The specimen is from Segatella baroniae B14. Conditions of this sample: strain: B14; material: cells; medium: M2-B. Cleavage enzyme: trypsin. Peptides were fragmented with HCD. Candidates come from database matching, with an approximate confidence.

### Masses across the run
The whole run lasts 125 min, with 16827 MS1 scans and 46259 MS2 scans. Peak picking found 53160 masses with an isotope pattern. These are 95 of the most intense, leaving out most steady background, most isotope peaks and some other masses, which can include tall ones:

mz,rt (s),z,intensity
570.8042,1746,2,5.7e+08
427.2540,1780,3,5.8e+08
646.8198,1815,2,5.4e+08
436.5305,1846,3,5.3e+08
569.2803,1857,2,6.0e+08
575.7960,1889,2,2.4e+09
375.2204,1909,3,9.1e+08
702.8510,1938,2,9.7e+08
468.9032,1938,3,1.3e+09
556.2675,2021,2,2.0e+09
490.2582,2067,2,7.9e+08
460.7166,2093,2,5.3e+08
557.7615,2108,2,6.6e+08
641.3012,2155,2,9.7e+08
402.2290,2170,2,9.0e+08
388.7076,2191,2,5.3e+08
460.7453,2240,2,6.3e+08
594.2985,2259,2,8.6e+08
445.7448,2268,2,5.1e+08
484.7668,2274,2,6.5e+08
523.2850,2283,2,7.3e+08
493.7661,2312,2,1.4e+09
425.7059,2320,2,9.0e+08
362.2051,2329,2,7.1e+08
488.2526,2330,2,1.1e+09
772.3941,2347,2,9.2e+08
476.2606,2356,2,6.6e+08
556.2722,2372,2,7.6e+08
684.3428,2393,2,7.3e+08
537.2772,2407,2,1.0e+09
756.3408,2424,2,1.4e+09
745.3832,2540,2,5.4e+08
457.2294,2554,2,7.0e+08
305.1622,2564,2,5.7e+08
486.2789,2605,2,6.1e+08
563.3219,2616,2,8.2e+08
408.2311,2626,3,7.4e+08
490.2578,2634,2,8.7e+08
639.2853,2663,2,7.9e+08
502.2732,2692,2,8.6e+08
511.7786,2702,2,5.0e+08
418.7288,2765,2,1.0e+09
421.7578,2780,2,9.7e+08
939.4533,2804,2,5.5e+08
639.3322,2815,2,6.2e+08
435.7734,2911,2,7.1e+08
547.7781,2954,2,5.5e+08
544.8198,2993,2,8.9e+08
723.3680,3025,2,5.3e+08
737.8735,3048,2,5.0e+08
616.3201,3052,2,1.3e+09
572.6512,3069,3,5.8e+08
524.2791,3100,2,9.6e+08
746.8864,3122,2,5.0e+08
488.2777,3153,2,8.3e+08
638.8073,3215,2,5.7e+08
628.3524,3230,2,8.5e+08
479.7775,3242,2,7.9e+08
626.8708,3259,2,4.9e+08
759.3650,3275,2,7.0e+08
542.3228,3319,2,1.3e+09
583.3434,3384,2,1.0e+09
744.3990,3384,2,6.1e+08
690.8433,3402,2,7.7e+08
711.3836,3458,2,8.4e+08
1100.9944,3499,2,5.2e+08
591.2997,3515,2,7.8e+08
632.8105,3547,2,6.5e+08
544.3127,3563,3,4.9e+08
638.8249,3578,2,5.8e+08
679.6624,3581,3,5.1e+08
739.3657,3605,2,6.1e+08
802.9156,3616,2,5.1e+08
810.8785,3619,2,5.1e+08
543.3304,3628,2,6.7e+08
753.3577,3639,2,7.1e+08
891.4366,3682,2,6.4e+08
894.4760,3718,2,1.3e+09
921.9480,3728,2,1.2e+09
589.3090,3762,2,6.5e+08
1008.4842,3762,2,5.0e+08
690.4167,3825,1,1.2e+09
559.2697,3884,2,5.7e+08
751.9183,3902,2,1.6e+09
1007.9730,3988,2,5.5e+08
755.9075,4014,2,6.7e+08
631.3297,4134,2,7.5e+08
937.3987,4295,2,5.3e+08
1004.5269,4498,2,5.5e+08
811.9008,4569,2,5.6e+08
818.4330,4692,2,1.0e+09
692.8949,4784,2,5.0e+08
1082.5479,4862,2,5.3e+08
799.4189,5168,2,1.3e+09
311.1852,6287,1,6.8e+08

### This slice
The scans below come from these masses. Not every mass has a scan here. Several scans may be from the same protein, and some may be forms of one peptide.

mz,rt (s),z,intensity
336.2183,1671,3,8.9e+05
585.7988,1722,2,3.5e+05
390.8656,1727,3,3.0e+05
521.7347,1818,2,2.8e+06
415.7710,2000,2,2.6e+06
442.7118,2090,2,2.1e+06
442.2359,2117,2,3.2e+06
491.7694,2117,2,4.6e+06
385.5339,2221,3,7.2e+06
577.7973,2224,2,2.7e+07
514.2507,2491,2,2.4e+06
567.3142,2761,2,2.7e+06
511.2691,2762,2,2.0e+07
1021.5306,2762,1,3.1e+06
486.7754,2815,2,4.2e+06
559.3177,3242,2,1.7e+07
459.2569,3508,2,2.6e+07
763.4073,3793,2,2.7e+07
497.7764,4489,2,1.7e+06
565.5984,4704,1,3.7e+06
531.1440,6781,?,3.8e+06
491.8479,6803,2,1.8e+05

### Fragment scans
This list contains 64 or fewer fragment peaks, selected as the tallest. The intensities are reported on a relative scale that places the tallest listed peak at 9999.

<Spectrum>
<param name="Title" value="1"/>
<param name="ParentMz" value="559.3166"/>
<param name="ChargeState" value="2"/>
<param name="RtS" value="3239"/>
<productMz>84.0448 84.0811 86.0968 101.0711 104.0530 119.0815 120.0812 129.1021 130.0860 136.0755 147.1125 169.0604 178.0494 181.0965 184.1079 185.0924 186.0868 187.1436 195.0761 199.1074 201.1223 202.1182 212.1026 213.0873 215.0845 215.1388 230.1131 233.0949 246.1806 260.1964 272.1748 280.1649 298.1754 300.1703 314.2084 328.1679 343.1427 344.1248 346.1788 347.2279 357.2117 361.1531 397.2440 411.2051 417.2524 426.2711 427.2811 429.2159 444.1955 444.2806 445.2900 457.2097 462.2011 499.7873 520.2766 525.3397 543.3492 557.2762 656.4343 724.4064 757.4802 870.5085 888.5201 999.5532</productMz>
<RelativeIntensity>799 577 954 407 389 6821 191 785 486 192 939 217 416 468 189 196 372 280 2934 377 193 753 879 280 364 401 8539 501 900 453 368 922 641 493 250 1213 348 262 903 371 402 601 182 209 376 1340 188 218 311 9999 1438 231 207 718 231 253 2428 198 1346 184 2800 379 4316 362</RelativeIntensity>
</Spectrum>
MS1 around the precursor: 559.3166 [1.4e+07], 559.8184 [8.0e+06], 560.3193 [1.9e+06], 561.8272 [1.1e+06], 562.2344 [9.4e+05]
Leading candidate: TQMTIVPTVK (confidence 0.99)
Source protein: beta-galactosidase (PBR_1965, D8DWD5, Segatella baroniae)
Ion assignments: 84.0448 is imm Q-NH3 | 84.0811 is imm K-NH3 | 86.0968 is imm L/I | 101.0711 is imm Q | 104.0530 is imm M | 129.1021 is y1-H2O | 130.0860 is y1-NH3 | 147.1125 is y1 | 181.0965 is internal PT-H2O | 187.1436 is internal TI-CO | 199.1074 is internal PT | 201.1223 is internal TV | 202.1182 is a2 | 212.1026 is b2-H2O | 213.0873 is b2-NH3 | 215.0845 is internal MT-H2O | 215.1388 is internal TI | 230.1131 is b2 | 233.0949 is internal MT | 246.1806 is y2 | 272.1748 is y5++ | 280.1649 is internal VPT-H2O | 298.1754 is internal VPT | 314.2084 is internal TIV | 328.1679 is internal MTI-H2O | 343.1427 is b3-H2O | 344.1248 is b3-NH3 | 346.1788 is internal MTI | 347.2279 is y3 | 361.1531 is b3 | 397.2440 is internal VPTV | 426.2711 is y4-H2O | 444.2806 is y4 | 462.2011 is b4 | 499.7873 is y9-H2O++ | 525.3397 is y5-H2O | 543.3492 is y5 | 557.2762 is b5-H2O | 656.4343 is y6 | 757.4802 is y7 | 870.5085 is y8-H2O | 888.5201 is y8 | 999.5532 is y9-NH3

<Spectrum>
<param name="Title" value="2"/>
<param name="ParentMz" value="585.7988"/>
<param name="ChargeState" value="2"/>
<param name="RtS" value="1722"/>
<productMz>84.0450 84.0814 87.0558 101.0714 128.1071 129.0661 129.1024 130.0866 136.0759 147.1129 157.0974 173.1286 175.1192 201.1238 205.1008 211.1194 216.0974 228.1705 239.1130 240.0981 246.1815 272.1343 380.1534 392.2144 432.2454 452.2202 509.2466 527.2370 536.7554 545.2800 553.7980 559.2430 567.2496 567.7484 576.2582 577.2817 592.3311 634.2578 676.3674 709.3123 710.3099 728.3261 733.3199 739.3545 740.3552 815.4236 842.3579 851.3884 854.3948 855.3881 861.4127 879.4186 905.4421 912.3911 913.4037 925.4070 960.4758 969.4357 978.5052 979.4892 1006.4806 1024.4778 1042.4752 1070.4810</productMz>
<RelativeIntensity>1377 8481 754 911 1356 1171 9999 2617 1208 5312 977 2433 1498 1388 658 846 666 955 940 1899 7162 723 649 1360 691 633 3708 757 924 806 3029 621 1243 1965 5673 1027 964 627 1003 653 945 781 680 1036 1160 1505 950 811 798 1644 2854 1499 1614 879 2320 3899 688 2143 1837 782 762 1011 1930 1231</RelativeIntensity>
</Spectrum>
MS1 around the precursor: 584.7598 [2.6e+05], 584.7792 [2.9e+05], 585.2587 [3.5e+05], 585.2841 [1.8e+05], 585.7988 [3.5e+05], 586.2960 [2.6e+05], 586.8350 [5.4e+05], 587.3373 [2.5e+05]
Leading candidate: KYNSM[Oxidation]VADVK (confidence 0.90)
Source protein: beta-galactosidase (PBR_1965, D8DWD5, Segatella baroniae)
Ion assignments: 84.0814 is imm K-NH3 | 87.0558 is imm N | 129.1024 is y1-H2O | 130.0866 is y1-NH3 | 136.0759 is imm Y | 147.1129 is y1 | 228.1705 is y2-H2O | 246.1815 is y2 | 432.2454 is y4 | 553.7980 is p-CH4SO++ | 577.2817 is p-NH3++ | 815.4236 is y8-CH4SO | 861.4127 is y8-H2O | 879.4186 is y8 | 925.4070 is b8 | 960.4758 is b9-CH4SO | 1024.4778 is b9

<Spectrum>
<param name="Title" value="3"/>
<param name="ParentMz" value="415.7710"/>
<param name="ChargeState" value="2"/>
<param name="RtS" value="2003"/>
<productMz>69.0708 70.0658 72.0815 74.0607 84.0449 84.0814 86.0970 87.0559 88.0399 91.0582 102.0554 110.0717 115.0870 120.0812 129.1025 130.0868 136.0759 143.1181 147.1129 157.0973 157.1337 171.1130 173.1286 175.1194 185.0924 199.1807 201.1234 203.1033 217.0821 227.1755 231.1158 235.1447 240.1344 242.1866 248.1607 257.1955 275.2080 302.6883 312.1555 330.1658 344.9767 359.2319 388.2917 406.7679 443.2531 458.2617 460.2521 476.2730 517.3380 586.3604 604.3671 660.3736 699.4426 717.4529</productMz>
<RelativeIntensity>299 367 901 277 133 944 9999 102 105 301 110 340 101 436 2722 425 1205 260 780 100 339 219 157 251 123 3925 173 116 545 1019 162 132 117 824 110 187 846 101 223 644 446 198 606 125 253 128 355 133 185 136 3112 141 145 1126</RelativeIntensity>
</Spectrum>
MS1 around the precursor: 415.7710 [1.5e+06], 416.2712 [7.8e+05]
Leading candidate: IIESKIK (confidence 0.30); something unlisted (confidence 0.70)
Source protein: Small ribosomal subunit biogenesis GTPase RsgA (rsgA, D8DZX3, Segatella baroniae), if the peptide is right
Ion assignments: 84.0449 is imm E-H2O | 84.0814 is imm K-NH3 | 86.0970 is imm L/I | 102.0554 is imm E | 129.1025 is y1-H2O | 130.0868 is y1-NH3 | 147.1129 is y1 | 199.1807 is a2 | 217.0821 is internal ES | 227.1755 is b2 | 242.1866 is y2-H2O | 302.6883 is y5++ | 312.1555 is internal IES-H2O | 330.1658 is internal IES | 359.2319 is y6++ | 388.2917 is y3 | 406.7679 is p-H2O++ | 443.2531 is b4 | 458.2617 is internal IESK | 586.3604 is y5-H2O | 604.3671 is y5 | 699.4426 is y6-H2O | 717.4529 is y6

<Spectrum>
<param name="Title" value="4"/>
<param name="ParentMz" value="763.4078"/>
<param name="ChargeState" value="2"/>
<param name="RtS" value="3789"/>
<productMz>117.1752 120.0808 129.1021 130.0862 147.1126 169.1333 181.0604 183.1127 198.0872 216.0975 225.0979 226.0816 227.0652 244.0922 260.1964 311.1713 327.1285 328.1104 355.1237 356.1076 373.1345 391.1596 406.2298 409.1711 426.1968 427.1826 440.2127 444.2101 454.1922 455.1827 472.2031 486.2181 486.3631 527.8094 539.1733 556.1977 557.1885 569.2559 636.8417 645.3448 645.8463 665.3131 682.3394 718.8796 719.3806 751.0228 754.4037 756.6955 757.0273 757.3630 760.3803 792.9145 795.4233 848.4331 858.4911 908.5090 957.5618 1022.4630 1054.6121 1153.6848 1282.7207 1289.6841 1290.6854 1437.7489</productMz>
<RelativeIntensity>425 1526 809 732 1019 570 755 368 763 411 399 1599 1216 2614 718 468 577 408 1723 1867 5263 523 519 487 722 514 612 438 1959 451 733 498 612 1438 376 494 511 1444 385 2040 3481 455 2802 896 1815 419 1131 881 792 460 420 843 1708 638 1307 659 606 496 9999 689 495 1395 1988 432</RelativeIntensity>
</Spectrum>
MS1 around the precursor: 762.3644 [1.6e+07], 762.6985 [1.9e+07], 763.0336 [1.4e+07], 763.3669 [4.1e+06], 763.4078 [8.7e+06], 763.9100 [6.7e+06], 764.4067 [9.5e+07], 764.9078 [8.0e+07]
Leading candidate: QDEVPVNEELILK (confidence 0.99)
Source protein: beta-galactosidase (PBR_1965, D8DWD5, Segatella baroniae)
Ion assignments: 129.1021 is y1-H2O | 130.0862 is y1-NH3 | 147.1126 is y1 | 216.0975 is a2 | 226.0816 is b2-H2O | 227.0652 is b2-NH3 | 244.0922 is b2 | 260.1964 is y2 | 311.1713 is internal PVN | 355.1237 is b3-H2O | 356.1076 is b3-NH3 | 373.1345 is b3 | 440.2127 is internal PVNE | 444.2101 is a4 | 454.1922 is b4-H2O | 472.2031 is b4 | 486.2181 is internal NEEL | 486.3631 is y4 | 527.8094 is y9++ | 569.2559 is b5 | 682.3394 is internal PVNEEL | 754.4037 is p-H2O++ | 858.4911 is y7 | 957.5618 is y8 | 1054.6121 is y9 | 1153.6848 is y10 | 1282.7207 is y11

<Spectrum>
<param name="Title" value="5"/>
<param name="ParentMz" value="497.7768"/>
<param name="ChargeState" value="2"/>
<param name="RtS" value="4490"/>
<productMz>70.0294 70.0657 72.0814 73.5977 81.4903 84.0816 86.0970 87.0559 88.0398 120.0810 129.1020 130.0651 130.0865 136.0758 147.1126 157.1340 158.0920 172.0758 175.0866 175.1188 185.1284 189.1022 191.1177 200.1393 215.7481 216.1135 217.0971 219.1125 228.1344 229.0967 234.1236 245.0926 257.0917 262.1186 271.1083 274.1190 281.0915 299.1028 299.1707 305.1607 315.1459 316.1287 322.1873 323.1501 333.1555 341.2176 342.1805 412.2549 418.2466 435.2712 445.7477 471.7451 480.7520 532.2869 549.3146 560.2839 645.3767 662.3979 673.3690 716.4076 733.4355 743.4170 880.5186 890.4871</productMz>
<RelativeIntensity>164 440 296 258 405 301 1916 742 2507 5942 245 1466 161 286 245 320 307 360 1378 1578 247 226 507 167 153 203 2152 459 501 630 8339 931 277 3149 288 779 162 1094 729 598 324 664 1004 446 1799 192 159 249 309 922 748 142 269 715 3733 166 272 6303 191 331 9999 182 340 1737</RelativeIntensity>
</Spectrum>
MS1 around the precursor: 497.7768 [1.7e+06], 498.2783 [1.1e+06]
Leading candidate: NFALNLFR (confidence 0.99)
Source protein: beta-galactosidase (PBR_1965, D8DWD5, Segatella baroniae)
Ion assignments: 86.0970 is imm L/I | 87.0559 is a1 | 120.0810 is imm F | 157.1340 is internal AL-CO | 158.0920 is y1-NH3 | 175.1188 is y1 | 185.1284 is internal AL | 191.1177 is internal FA-CO | 200.1393 is internal LN-CO | 219.1125 is internal FA | 228.1344 is internal LN | 234.1236 is a2 | 245.0926 is b2-NH3 | 262.1186 is b2 | 299.1707 is internal ALN | 305.1607 is a3 | 315.1459 is b3-H2O | 316.1287 is b3-NH3 | 322.1873 is y2 | 333.1555 is b3 | 341.2176 is internal LNL | 412.2549 is internal ALNL | 418.2466 is y3-NH3 | 435.2712 is y3 | 532.2869 is y4-NH3 | 549.3146 is y4 | 560.2839 is b5 | 645.3767 is y5-NH3 | 662.3979 is y5 | 673.3690 is b6 | 716.4076 is y6-NH3 | 733.4355 is y6

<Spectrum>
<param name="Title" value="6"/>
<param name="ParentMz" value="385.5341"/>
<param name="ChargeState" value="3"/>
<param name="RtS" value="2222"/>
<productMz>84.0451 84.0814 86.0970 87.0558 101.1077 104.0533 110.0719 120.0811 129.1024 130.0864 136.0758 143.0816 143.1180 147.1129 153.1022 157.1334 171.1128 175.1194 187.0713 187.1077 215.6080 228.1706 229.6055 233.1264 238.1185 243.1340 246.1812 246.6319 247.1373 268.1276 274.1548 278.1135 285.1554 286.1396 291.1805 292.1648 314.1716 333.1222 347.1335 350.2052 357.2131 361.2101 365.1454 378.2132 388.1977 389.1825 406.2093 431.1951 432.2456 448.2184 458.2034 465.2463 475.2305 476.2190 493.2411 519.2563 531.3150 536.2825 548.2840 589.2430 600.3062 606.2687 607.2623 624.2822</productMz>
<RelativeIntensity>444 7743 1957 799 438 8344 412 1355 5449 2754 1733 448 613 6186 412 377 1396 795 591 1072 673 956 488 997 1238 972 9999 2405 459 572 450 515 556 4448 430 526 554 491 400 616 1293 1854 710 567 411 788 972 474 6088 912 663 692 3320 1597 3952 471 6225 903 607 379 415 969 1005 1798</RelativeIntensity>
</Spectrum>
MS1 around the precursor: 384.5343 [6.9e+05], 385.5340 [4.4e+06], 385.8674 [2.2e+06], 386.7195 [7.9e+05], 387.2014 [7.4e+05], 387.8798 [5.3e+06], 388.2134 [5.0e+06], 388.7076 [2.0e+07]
Compared with scan 2, the neutral mass is about 16.00 Da lighter. The peaks in common include scan 2's y1, y2 and y4.
Leading candidate: KYNSMVADVK (confidence 0.99)
Source protein: beta-galactosidase (PBR_1965, D8DWD5, Segatella baroniae)
Ion assignments: 84.0814 is imm K-NH3 | 87.0558 is imm N | 101.1077 is a1 | 104.0533 is imm M | 129.1024 is y1-H2O | 130.0864 is y1-NH3 | 136.0758 is imm Y | 143.1180 is internal VA-CO | 147.1129 is y1 | 171.1128 is internal VA | 187.0713 is internal AD | 228.1706 is y2-H2O | 238.1185 is b4-H2O++ | 246.1812 is y2 | 274.1548 is b2-H2O | 278.1135 is internal YN | 286.1396 is internal VAD | 292.1648 is b2 | 333.1222 is internal NSM | 347.1335 is internal YNS-H2O | 361.2101 is y3 | 365.1454 is internal YNS | 378.2132 is a3 | 388.1977 is b3-H2O | 389.1825 is b3-NH3 | 406.2093 is b3 | 432.2456 is y4 | 465.2463 is a4 | 475.2305 is b4-H2O | 476.2190 is b4-NH3 | 493.2411 is b4 | 531.3150 is y5 | 606.2687 is b5-H2O | 624.2822 is b5

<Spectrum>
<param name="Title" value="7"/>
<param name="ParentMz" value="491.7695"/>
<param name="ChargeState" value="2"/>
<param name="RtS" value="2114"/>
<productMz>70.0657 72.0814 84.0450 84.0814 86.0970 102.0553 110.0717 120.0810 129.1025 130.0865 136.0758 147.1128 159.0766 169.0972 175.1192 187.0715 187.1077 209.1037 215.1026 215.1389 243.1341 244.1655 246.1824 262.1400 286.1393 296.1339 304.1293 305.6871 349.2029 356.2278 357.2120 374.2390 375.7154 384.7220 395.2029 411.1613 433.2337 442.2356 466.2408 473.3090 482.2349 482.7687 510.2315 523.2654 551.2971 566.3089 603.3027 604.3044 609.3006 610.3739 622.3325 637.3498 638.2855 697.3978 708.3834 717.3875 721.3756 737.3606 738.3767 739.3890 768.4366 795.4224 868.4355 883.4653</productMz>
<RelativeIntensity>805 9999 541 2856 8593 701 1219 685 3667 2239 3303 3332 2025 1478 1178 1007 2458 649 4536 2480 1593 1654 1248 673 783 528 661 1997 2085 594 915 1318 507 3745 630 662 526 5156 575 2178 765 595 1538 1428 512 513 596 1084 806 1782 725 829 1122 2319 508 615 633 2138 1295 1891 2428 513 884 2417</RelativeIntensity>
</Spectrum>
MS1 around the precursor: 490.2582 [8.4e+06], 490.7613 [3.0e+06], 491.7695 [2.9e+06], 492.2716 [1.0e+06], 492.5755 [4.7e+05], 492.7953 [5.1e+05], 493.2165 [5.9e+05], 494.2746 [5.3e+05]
Leading candidate: VDASHVQVK (confidence 0.99)
Source protein: beta-galactosidase (PBR_1965, D8DWD5, Segatella baroniae)
Ion assignments: 72.0814 is imm V | 84.0450 is imm Q-NH3 | 84.0814 is imm K-NH3 | 110.0717 is imm H | 129.1025 is y1-H2O | 130.0865 is y1-NH3 | 147.1128 is y1 | 159.0766 is internal AS | 187.0715 is internal DA | 187.1077 is a2 | 215.1026 is b2 | 246.1824 is y2 | 286.1393 is b3 | 296.1339 is internal ASH | 305.6871 is y5++ | 349.2029 is y6++ | 356.2278 is y3-H2O | 357.2120 is y3-NH3 | 374.2390 is y3 | 375.7154 is y7-H2O++ | 384.7220 is y7++ | 395.2029 is internal ASHV | 411.1613 is internal DASH | 433.2337 is y8-H2O++ | 442.2356 is y8++ | 473.3090 is y4 | 482.2349 is a5 | 482.7687 is p-H2O++ | 510.2315 is b5 | 609.3006 is b6 | 610.3739 is y5 | 697.3978 is y6 | 737.3606 is b7 | 768.4366 is y7 | 883.4653 is y8

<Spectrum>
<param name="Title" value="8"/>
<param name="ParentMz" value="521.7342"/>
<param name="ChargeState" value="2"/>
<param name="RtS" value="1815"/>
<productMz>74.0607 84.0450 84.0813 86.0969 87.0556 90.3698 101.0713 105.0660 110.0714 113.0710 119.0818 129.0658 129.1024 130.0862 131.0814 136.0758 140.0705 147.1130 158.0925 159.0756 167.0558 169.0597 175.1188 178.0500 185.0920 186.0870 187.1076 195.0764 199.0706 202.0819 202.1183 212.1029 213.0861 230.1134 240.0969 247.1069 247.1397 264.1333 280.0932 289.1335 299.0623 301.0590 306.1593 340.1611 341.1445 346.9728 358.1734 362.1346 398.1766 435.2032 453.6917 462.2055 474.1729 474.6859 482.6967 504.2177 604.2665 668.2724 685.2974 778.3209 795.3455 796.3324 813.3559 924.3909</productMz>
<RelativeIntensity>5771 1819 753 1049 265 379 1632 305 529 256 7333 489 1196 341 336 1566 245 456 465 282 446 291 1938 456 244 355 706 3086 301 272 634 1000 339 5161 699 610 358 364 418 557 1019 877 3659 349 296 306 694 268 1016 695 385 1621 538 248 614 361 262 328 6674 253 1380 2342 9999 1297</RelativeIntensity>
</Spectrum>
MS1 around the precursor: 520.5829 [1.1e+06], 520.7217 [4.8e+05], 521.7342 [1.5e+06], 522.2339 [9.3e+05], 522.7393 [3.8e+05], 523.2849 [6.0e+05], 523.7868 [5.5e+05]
Leading candidate: TQQYSEMR (confidence 0.99)
Source protein: beta-galactosidase (PBR_1965, D8DWD5, Segatella baroniae)
Ion assignments: 74.0607 is a1 | 84.0450 is imm E-H2O | 101.0713 is imm Q | 136.0758 is imm Y | 158.0925 is y1-NH3 | 175.1188 is y1 | 202.1183 is a2 | 212.1029 is b2-H2O | 213.0861 is b2-NH3 | 230.1134 is b2 | 289.1335 is y2-NH3 | 306.1593 is y2 | 340.1611 is b3-H2O | 341.1445 is b3-NH3 | 358.1734 is b3 | 398.1766 is y6-H2O++ | 435.2032 is y3 | 462.2055 is y7-H2O++ | 668.2724 is y5-NH3 | 685.2974 is y5 | 795.3455 is y6-H2O | 796.3324 is y6-NH3 | 813.3559 is y6 | 924.3909 is y7-NH3

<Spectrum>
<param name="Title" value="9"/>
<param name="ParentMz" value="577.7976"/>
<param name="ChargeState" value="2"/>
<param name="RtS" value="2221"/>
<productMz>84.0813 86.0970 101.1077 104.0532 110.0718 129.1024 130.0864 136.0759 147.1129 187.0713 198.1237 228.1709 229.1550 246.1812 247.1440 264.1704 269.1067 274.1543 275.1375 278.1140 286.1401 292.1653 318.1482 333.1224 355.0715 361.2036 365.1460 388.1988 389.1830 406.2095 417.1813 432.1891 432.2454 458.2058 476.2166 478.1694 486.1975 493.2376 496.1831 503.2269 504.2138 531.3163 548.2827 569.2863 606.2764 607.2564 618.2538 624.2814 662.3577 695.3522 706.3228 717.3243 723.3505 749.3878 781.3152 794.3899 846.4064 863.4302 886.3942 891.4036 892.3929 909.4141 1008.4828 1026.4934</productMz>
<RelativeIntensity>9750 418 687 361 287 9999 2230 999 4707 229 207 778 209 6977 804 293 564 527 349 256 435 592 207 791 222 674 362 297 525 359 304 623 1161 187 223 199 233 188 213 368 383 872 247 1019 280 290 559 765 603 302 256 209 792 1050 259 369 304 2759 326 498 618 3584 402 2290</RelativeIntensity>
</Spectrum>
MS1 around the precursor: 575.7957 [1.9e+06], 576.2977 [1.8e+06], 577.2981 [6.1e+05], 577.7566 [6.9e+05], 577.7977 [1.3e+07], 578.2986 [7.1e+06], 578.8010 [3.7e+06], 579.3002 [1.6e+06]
The same neutral mass as scan 6, in a different charge state and at about the same time. Recurring here: that scan's b2, b3, b4, b5, y1, y2, y4 and y5.
Leading candidate: KYNSMVADVK (confidence 0.99)
Source protein: beta-galactosidase (PBR_1965, D8DWD5, Segatella baroniae)
Ion assignments: 84.0813 is imm K-NH3 | 101.1077 is a1 | 104.0532 is imm M | 129.1024 is y1-H2O | 130.0864 is y1-NH3 | 136.0759 is imm Y | 147.1129 is y1 | 187.0713 is internal AD | 228.1709 is y2-H2O | 229.1550 is y2-NH3 | 246.1812 is y2 | 264.1704 is a2 | 274.1543 is b2-H2O | 275.1375 is b2-NH3 | 278.1140 is internal YN | 286.1401 is internal VAD | 292.1653 is b2 | 318.1482 is internal SMV | 333.1224 is internal NSM | 365.1460 is internal YNS | 388.1988 is b3-H2O | 389.1830 is b3-NH3 | 406.2095 is b3 | 417.1813 is internal MVAD | 432.1891 is internal NSMV | 432.2454 is y4 | 476.2166 is b4-NH3 | 493.2376 is b4 | 496.1831 is internal YNSM | 531.3163 is y5 | 569.2863 is p-NH3++ | 606.2764 is b5-H2O | 607.2564 is b5-NH3 | 624.2814 is b5 | 662.3577 is y6 | 695.3522 is a6 | 706.3228 is b6-NH3 | 723.3505 is b6 | 749.3878 is y7 | 794.3899 is b7 | 846.4064 is y8-NH3 | 863.4302 is y8 | 891.4036 is b8-H2O | 892.3929 is b8-NH3 | 909.4141 is b8 | 1008.4828 is b9 | 1026.4934 is y9

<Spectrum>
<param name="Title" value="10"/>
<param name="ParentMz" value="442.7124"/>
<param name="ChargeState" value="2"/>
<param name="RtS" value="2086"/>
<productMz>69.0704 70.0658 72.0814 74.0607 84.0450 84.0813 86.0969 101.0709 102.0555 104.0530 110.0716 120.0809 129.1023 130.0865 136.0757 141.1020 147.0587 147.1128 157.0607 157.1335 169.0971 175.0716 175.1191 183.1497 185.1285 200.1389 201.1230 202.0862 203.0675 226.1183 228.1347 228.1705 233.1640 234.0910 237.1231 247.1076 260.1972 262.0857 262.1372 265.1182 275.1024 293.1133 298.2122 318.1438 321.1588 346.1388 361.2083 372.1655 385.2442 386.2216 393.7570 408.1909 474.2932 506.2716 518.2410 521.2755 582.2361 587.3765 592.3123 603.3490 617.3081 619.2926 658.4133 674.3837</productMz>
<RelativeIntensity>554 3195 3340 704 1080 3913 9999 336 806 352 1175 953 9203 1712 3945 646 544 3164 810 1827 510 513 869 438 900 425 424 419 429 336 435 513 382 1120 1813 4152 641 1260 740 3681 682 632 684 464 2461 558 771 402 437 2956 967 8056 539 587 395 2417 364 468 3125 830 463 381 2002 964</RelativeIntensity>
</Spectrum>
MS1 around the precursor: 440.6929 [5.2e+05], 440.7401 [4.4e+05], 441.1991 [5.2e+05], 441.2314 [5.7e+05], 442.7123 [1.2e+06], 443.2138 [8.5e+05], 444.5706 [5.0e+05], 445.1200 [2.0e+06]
Leading candidate: EYAISC[Propionamide]K (confidence 0.90)
Source protein: beta-galactosidase (PBR_1965, D8DWD5, Segatella baroniae)
Ion assignments: 84.0450 is imm E-H2O | 84.0813 is imm K-NH3 | 86.0969 is imm L/I | 102.0555 is a1 | 129.1023 is y1-H2O | 130.0865 is y1-NH3 | 136.0757 is imm Y | 147.1128 is y1 | 157.1335 is internal AI-CO | 185.1285 is internal AI | 201.1230 is internal IS | 234.0910 is internal SC[Propionamide]-CO | 262.0857 is internal SC[Propionamide] | 265.1182 is a2 | 275.1024 is b2-H2O | 293.1133 is b2 | 321.1588 is y2 | 346.1388 is b3-H2O | 408.1909 is y3 | 521.2755 is y4 | 592.3123 is y5

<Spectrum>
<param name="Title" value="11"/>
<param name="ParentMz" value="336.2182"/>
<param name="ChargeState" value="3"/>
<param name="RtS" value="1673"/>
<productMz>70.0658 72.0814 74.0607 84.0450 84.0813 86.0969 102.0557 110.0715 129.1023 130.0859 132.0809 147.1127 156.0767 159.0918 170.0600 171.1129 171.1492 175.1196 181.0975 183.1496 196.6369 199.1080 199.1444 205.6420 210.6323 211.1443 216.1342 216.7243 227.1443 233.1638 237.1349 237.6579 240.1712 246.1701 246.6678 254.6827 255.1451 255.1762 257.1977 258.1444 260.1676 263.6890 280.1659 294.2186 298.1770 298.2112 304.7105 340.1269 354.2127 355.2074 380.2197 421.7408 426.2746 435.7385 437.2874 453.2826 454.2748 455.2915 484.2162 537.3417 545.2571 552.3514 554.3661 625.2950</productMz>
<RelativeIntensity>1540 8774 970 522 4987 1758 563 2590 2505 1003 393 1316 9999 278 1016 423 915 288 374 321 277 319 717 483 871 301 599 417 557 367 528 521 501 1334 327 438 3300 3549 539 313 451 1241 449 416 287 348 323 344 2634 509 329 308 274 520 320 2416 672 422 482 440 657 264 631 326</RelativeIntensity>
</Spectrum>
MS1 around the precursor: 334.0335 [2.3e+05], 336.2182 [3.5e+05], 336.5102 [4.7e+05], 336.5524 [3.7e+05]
Leading candidate: KKPTVVVVH (confidence 0.99)
Source protein: beta-galactosidase (PBR_1965, D8DWD5, Segatella baroniae)
Ion assignments: 70.0658 is imm P | 72.0814 is imm V | 74.0607 is imm T | 84.0813 is imm K-NH3 | 110.0715 is imm H | 129.1023 is b2++ | 156.0767 is y1 | 171.1129 is internal PT-CO | 171.1492 is internal VV-CO | 181.0975 is internal PT-H2O | 199.1080 is internal PT | 199.1444 is internal VV | 227.1443 is y4++ | 237.1349 is y2-H2O | 240.1712 is b2-NH3 | 255.1451 is y2 | 257.1977 is b2 | 280.1659 is internal PTV-H2O | 298.1770 is internal PTV | 298.2112 is internal VVV | 354.2127 is y3 | 426.2746 is internal KPTV | 437.2874 is b4-H2O | 453.2826 is y4 | 537.3417 is b5-NH3 | 552.3514 is y5 | 554.3661 is b5

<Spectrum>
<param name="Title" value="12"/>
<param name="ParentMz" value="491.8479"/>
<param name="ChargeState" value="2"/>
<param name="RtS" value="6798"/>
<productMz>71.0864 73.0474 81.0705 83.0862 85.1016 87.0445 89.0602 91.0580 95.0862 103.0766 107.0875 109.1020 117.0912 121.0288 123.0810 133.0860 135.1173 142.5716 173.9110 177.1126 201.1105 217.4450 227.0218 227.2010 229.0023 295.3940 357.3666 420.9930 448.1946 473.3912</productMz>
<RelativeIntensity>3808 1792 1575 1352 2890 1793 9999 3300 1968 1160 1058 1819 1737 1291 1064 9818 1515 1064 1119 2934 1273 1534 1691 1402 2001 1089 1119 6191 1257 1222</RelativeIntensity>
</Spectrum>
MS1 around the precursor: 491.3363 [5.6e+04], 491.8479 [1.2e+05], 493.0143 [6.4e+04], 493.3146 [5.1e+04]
Leading candidate: no reliable match

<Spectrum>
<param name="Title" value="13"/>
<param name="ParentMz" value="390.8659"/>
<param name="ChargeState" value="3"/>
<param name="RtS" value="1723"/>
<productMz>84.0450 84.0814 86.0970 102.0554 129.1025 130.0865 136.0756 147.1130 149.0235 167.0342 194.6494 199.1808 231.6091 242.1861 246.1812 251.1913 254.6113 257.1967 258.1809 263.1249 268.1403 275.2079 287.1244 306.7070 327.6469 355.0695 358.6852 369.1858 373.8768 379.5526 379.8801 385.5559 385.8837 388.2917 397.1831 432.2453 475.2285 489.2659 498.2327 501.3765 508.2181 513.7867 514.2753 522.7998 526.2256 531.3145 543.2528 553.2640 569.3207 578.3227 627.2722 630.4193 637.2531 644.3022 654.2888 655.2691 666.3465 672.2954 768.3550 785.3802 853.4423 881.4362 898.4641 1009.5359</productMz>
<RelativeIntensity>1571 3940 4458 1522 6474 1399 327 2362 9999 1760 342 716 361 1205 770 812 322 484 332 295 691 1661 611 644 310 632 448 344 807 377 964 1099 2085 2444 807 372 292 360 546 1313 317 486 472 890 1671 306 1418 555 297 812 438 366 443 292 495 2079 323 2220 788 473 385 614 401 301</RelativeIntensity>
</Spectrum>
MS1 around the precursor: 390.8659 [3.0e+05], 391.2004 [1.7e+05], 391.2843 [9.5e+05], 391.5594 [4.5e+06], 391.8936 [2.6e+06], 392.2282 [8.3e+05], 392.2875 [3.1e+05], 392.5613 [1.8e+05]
The same neutral mass as scan 2, at another charge and at about the same time. The peaks in common include that scan's y1, y2 and y4.
Leading candidate: KYNSM[Oxidation]VADVK (confidence 0.90)
Source protein: beta-galactosidase (PBR_1965, D8DWD5, Segatella baroniae)
Ion assignments: 84.0814 is imm K-NH3 | 129.1025 is y1-H2O | 130.0865 is y1-NH3 | 136.0756 is imm Y | 147.1130 is y1 | 246.1812 is y2 | 397.1831 is b7-NH3++ | 432.2453 is y4 | 475.2285 is b4-H2O | 531.3145 is y5
Another precursor seems to contribute: QREEELLKK (3+, m/z 391.56): 275.2079 is y2 | 388.2917 is y3 | 501.3765 is y4 | 543.2528 is b4 | 630.4193 is y5 | 672.2954 is b5 | 785.3802 is b6 | 898.4641 is b7

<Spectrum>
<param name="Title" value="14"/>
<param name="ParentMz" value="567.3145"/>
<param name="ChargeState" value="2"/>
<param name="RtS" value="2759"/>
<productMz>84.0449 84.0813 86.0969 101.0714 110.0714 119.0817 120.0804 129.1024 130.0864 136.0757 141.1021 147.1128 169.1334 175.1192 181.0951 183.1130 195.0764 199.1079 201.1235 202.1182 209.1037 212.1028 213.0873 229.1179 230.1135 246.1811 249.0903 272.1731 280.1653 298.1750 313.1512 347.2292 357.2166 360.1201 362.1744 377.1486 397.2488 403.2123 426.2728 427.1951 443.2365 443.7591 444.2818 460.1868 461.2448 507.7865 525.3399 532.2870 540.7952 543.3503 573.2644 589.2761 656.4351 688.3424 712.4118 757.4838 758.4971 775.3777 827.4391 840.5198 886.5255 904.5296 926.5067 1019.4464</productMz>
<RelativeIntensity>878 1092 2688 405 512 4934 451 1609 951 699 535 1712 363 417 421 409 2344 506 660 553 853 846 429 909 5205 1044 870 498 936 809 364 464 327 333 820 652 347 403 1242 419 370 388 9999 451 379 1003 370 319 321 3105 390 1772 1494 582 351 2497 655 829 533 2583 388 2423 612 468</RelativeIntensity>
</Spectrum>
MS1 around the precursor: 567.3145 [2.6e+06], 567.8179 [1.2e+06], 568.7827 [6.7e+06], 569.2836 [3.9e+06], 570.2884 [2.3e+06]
Compared with scan 1, this peptide measures about 16.00 Da heavier. Recurring here: scan 1's b2, y1, y2, y3, y4, y5, y6 and y7. Shifted by that mass: scan 1's b3 to 377.1486.
Leading candidate: TQM[Oxidation]TIVPTVK (confidence 0.99)
Source protein: beta-galactosidase (PBR_1965, D8DWD5, Segatella baroniae)
Ion assignments: 84.0449 is imm Q-NH3 | 84.0813 is imm K-NH3 | 86.0969 is imm L/I | 101.0714 is imm Q | 129.1024 is y1-H2O | 130.0864 is y1-NH3 | 147.1128 is y1 | 183.1130 is internal TV-H2O | 199.1079 is internal PT | 201.1235 is internal TV | 202.1182 is a2 | 212.1028 is b2-H2O | 213.0873 is b2-NH3 | 230.1135 is b2 | 246.1811 is y2 | 249.0903 is internal M[Oxidation]T | 280.1653 is internal VPT-H2O | 298.1750 is internal VPT | 313.1512 is b3-CH4SO | 347.2292 is y3 | 360.1201 is b3-NH3 | 362.1744 is internal M[Oxidation]TI | 377.1486 is b3 | 426.2728 is y4-H2O | 443.7591 is y8-H2O++ | 444.2818 is y4 | 460.1868 is b4-H2O | 461.2448 is internal M[Oxidation]TIV | 507.7865 is y9-H2O++ | 525.3399 is y5-H2O | 543.3503 is y5 | 573.2644 is b5-H2O | 656.4351 is y6 | 757.4838 is y7 | 840.5198 is y8-CH4SO
Another precursor seems to contribute: LDESVGEMPR (2+, m/z 566.77): 175.1192 is y1 | 229.1179 is b2 | 272.1731 is y2 | 403.2123 is y3 | 589.2761 is y5 | 688.3424 is y6 | 775.3777 is y7 | 1019.4464 is y9

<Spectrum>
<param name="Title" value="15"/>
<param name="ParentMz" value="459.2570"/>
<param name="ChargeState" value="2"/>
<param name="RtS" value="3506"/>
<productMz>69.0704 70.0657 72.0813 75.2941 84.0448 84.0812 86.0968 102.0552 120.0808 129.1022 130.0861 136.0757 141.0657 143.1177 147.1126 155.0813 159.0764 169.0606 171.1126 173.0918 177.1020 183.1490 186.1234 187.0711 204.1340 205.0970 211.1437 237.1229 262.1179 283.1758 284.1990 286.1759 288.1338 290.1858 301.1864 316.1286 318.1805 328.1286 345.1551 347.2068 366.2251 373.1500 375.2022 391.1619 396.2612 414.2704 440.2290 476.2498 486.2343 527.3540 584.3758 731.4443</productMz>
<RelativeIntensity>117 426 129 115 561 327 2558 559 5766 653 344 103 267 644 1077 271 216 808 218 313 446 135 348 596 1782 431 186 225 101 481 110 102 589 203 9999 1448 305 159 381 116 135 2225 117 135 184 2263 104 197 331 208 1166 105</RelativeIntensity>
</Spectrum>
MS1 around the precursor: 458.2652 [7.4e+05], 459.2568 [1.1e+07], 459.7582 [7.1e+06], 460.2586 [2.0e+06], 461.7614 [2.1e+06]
Leading candidate: EGFGIIPGK (confidence 0.99)
Source protein: beta-galactosidase (PBR_1965, D8DWD5, Segatella baroniae)
Ion assignments: 70.0657 is imm P | 84.0448 is imm E-H2O | 84.0812 is imm K-NH3 | 86.0968 is imm L/I | 102.0552 is a1 | 120.0808 is imm F | 129.1022 is y1-H2O | 130.0861 is y1-NH3 | 143.1177 is internal GI-CO | 147.1126 is y1 | 155.0813 is internal PG | 159.0764 is a2 | 169.0606 is b2-H2O | 171.1126 is internal GI | 177.1020 is internal GF-CO | 183.1490 is internal IP-CO | 186.1234 is y2-H2O | 187.0711 is b2 | 204.1340 is y2 | 205.0970 is internal GF | 211.1437 is internal IP | 262.1179 is internal GFG | 283.1758 is y3-H2O | 284.1990 is internal GII | 301.1864 is y3 | 316.1286 is b3-H2O | 318.1805 is internal FGI | 366.2251 is y7++ | 373.1500 is b4-H2O | 375.2022 is internal GFGI | 391.1619 is b4 | 396.2612 is y4-H2O | 414.2704 is y4 | 486.2343 is b5-H2O | 527.3540 is y5 | 584.3758 is y6 | 731.4443 is y7

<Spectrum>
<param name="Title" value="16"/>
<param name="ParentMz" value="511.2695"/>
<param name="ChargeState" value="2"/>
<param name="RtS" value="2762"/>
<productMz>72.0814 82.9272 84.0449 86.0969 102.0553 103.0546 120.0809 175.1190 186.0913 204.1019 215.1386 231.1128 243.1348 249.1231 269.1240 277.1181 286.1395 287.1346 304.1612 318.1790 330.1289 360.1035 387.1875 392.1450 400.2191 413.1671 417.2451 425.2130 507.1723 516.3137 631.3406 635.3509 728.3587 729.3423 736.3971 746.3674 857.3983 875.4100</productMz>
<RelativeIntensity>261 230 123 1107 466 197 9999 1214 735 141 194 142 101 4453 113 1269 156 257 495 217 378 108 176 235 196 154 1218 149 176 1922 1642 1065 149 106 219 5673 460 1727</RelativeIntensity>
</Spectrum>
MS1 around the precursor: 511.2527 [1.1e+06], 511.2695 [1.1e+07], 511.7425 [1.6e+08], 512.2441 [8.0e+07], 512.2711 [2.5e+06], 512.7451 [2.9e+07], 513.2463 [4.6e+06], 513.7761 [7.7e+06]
Leading candidate: GDITPIYSR (confidence 0.90)
Source protein: beta-galactosidase (PBR_1965, D8DWD5, Segatella baroniae)
Ion assignments: 86.0969 is imm L/I | 175.1190 is y1 | 286.1395 is b3 | 318.1790 is y5++ | 387.1875 is b4 | 425.2130 is y3 | 635.3509 is y5 | 736.3971 is y6
Another precursor seems to contribute: FEDDVIER (2+, m/z 511.74): 277.1181 is b2 | 304.1612 is y2 | 392.1450 is b3 | 417.2451 is y3 | 507.1723 is b4 | 516.3137 is y4 | 631.3406 is y5 | 746.3674 is y6 | 875.4100 is y7

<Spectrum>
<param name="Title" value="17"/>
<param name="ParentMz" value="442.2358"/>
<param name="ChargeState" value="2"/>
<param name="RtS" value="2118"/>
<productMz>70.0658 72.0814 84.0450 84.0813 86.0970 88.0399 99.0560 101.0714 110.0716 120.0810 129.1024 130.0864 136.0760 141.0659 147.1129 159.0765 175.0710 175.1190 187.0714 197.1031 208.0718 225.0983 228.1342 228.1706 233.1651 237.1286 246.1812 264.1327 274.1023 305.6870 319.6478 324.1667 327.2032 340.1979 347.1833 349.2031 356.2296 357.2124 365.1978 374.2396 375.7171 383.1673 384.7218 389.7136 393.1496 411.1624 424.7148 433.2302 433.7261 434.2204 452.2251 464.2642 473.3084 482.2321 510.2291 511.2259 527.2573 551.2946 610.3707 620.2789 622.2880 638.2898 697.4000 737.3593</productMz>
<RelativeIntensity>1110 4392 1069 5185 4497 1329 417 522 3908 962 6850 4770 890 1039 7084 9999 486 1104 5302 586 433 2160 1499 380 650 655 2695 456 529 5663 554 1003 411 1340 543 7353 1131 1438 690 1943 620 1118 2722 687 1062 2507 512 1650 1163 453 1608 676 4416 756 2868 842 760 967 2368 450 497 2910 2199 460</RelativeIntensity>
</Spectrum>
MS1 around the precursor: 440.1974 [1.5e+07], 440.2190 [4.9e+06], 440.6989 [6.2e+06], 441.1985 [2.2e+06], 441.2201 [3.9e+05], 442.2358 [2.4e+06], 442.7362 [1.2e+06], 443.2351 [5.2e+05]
Relative to scan 7, the neutral mass is about 99.07 Da lighter. The two peak together, so the shorter may have broken off the longer in the ion source. Recurring here: that scan's y2, y3, y4, y5, y5++, y6, y6++ and y7++. Moved by the same mass: that scan's b3 to 187.0714 (b2 here), b5 to 411.1624 (b4 here), b6 to 510.2291 (b5 here), b7 to 638.2898 (b6 here).
Leading candidate: DASHVQVK (confidence 0.99)
Source protein: beta-galactosidase (PBR_1965, D8DWD5, Segatella baroniae)
Ion assignments: 72.0814 is imm V | 84.0450 is imm Q-NH3 | 84.0813 is imm K-NH3 | 88.0399 is a1 | 101.0714 is imm Q | 110.0716 is imm H | 129.1024 is y1-H2O | 130.0864 is y1-NH3 | 147.1129 is y1 | 159.0765 is a2 | 187.0714 is b2 | 197.1031 is internal SH-CO | 225.0983 is internal SH | 228.1342 is internal VQ | 228.1706 is y2-H2O | 246.1812 is y2 | 274.1023 is b3 | 305.6870 is y5++ | 319.6478 is b6++ | 324.1667 is internal SHV | 327.2032 is internal VQV | 340.1979 is y6-H2O++ | 349.2031 is y6++ | 356.2296 is y3-H2O | 357.2124 is y3-NH3 | 374.2396 is y3 | 375.7171 is y7-H2O++ | 383.1673 is a4 | 384.7218 is y7++ | 393.1496 is b4-H2O | 411.1624 is b4 | 433.2302 is p-H2O++ | 433.7261 is p-NH3++ | 452.2251 is internal SHVQ | 464.2642 is internal HVQV | 473.3084 is y4 | 482.2321 is a5 | 510.2291 is b5 | 610.3707 is y5 | 620.2789 is b6-H2O | 638.2898 is b6 | 697.4000 is y6 | 737.3593 is b7

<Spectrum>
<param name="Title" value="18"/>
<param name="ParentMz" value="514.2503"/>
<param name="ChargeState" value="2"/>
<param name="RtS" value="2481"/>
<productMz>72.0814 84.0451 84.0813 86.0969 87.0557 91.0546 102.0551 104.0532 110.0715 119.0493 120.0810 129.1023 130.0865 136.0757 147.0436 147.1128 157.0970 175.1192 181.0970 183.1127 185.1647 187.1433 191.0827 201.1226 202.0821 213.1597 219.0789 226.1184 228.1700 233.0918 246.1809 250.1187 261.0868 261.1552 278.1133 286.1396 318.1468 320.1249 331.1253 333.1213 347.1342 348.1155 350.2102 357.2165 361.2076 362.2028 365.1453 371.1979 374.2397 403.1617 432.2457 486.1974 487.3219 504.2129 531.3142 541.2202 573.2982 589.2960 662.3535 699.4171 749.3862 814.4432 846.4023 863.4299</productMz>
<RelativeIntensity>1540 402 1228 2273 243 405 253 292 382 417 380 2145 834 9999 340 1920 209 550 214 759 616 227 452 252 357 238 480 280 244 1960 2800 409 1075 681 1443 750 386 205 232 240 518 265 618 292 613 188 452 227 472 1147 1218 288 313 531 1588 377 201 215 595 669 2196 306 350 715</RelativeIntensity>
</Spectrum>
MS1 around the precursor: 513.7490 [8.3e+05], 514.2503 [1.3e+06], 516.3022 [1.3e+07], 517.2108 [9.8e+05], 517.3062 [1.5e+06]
Leading candidate: YNSMVADVK with an M+1 precursor (confidence 0.99)
Source protein: beta-galactosidase (PBR_1965, D8DWD5, Segatella baroniae)
Ion assignments: 72.0814 is imm V | 84.0813 is imm K-NH3 | 87.0557 is imm N | 104.0532 is imm M | 129.1023 is y1-H2O | 130.0865 is y1-NH3 | 136.0757 is imm Y | 147.1128 is y1 | 191.0827 is internal SM-CO | 202.0821 is internal NS | 219.0789 is internal SM | 228.1700 is y2-H2O | 246.1809 is y2 | 250.1187 is a2 | 261.0868 is b2-NH3 | 278.1133 is b2 | 286.1396 is internal VAD | 318.1468 is internal SMV | 333.1213 is internal NSM | 347.1342 is b3-H2O | 348.1155 is b3-NH3 | 361.2076 is y3 | 365.1453 is b3 | 432.2457 is y4 | 531.3142 is y5 | 662.3535 is y6 | 749.3862 is y7 | 846.4023 is y8-NH3 | 863.4299 is y8

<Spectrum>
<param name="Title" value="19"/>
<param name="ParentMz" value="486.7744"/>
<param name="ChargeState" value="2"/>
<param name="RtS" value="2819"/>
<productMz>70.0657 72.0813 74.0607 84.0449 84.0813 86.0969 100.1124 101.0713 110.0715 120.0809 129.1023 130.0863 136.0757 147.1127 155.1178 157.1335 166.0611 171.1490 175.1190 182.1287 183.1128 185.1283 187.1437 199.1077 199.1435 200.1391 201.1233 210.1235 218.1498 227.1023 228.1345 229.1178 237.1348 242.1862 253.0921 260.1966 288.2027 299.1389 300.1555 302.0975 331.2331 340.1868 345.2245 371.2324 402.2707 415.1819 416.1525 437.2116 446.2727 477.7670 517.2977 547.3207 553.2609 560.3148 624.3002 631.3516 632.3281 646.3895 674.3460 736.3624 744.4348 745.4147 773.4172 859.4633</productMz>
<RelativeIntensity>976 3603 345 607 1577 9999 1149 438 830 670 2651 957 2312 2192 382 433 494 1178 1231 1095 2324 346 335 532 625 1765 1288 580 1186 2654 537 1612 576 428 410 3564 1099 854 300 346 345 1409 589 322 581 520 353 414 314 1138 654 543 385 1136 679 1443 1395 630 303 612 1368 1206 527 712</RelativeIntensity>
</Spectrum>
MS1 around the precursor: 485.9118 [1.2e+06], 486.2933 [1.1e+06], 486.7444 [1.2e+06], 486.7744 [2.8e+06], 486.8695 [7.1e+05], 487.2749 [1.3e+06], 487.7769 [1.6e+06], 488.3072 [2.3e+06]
Leading candidate: IDLANTAVR (confidence 0.99)
Source protein: Oxidoreductase, short chain dehydrogenase/reductase family (PBR_2417, D8DUL8, Segatella baroniae)
Ion assignments: 72.0813 is imm V | 74.0607 is imm T | 86.0969 is imm L/I | 175.1190 is y1 | 201.1233 is a2 | 229.1178 is b2 | 300.1555 is internal DLA | 345.2245 is y3 | 446.2727 is y4 | 477.7670 is p-H2O++ | 560.3148 is y5 | 631.3516 is y6 | 744.4348 is y7 | 859.4633 is y8

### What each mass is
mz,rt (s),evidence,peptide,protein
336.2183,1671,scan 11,KKPTVVVVH,beta-galactosidase (D8DWD5)
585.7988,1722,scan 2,KYNSM[Oxidation]VADVK,beta-galactosidase (D8DWD5)
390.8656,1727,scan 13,KYNSM[Oxidation]VADVK,beta-galactosidase (D8DWD5)
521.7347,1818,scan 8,TQQYSEMR,beta-galactosidase (D8DWD5)
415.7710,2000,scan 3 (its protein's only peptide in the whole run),IIESKIK (only a guess),"rsgA, if the peptide is right (rests on one peptide)"
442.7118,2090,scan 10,EYAISC[Propionamide]K,beta-galactosidase (D8DWD5)
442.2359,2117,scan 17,DASHVQVK,beta-galactosidase (D8DWD5)
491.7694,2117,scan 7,VDASHVQVK,beta-galactosidase (D8DWD5)
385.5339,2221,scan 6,KYNSMVADVK,beta-galactosidase (D8DWD5)
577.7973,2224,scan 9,KYNSMVADVK,beta-galactosidase (D8DWD5)
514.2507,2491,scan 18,YNSMVADVK with an M+1 precursor,beta-galactosidase (D8DWD5)
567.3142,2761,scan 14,TQM[Oxidation]TIVPTVK,beta-galactosidase (D8DWD5)
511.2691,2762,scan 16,GDITPIYSR,beta-galactosidase (D8DWD5)
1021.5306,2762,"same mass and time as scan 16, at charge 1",GDITPIYSR,beta-galactosidase (D8DWD5)
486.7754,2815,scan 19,IDLANTAVR,"Oxidoreductase, short chain dehydrogenase/reductase family (D8DUL8)"
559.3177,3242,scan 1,TQMTIVPTVK,beta-galactosidase (D8DWD5)
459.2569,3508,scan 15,EGFGIIPGK,beta-galactosidase (D8DWD5)
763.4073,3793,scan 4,QDEVPVNEELILK,beta-galactosidase (D8DWD5)
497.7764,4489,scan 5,NFALNLFR,beta-galactosidase (D8DWD5)
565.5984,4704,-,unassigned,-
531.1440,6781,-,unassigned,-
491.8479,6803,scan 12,unassigned,-

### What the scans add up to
- Scans 1, 2, 4, 5, 6, 7, 8, 9, 10, 11, 13, 14, 15, 16, 17 and 18: 12 peptides of beta-galactosidase (PBR_1965, D8DWD5, Segatella baroniae). These scans cover residues 278-286, 328-347, 382-389, 450-458, 507-525, 543-551 and 554-571 of its 572 residues.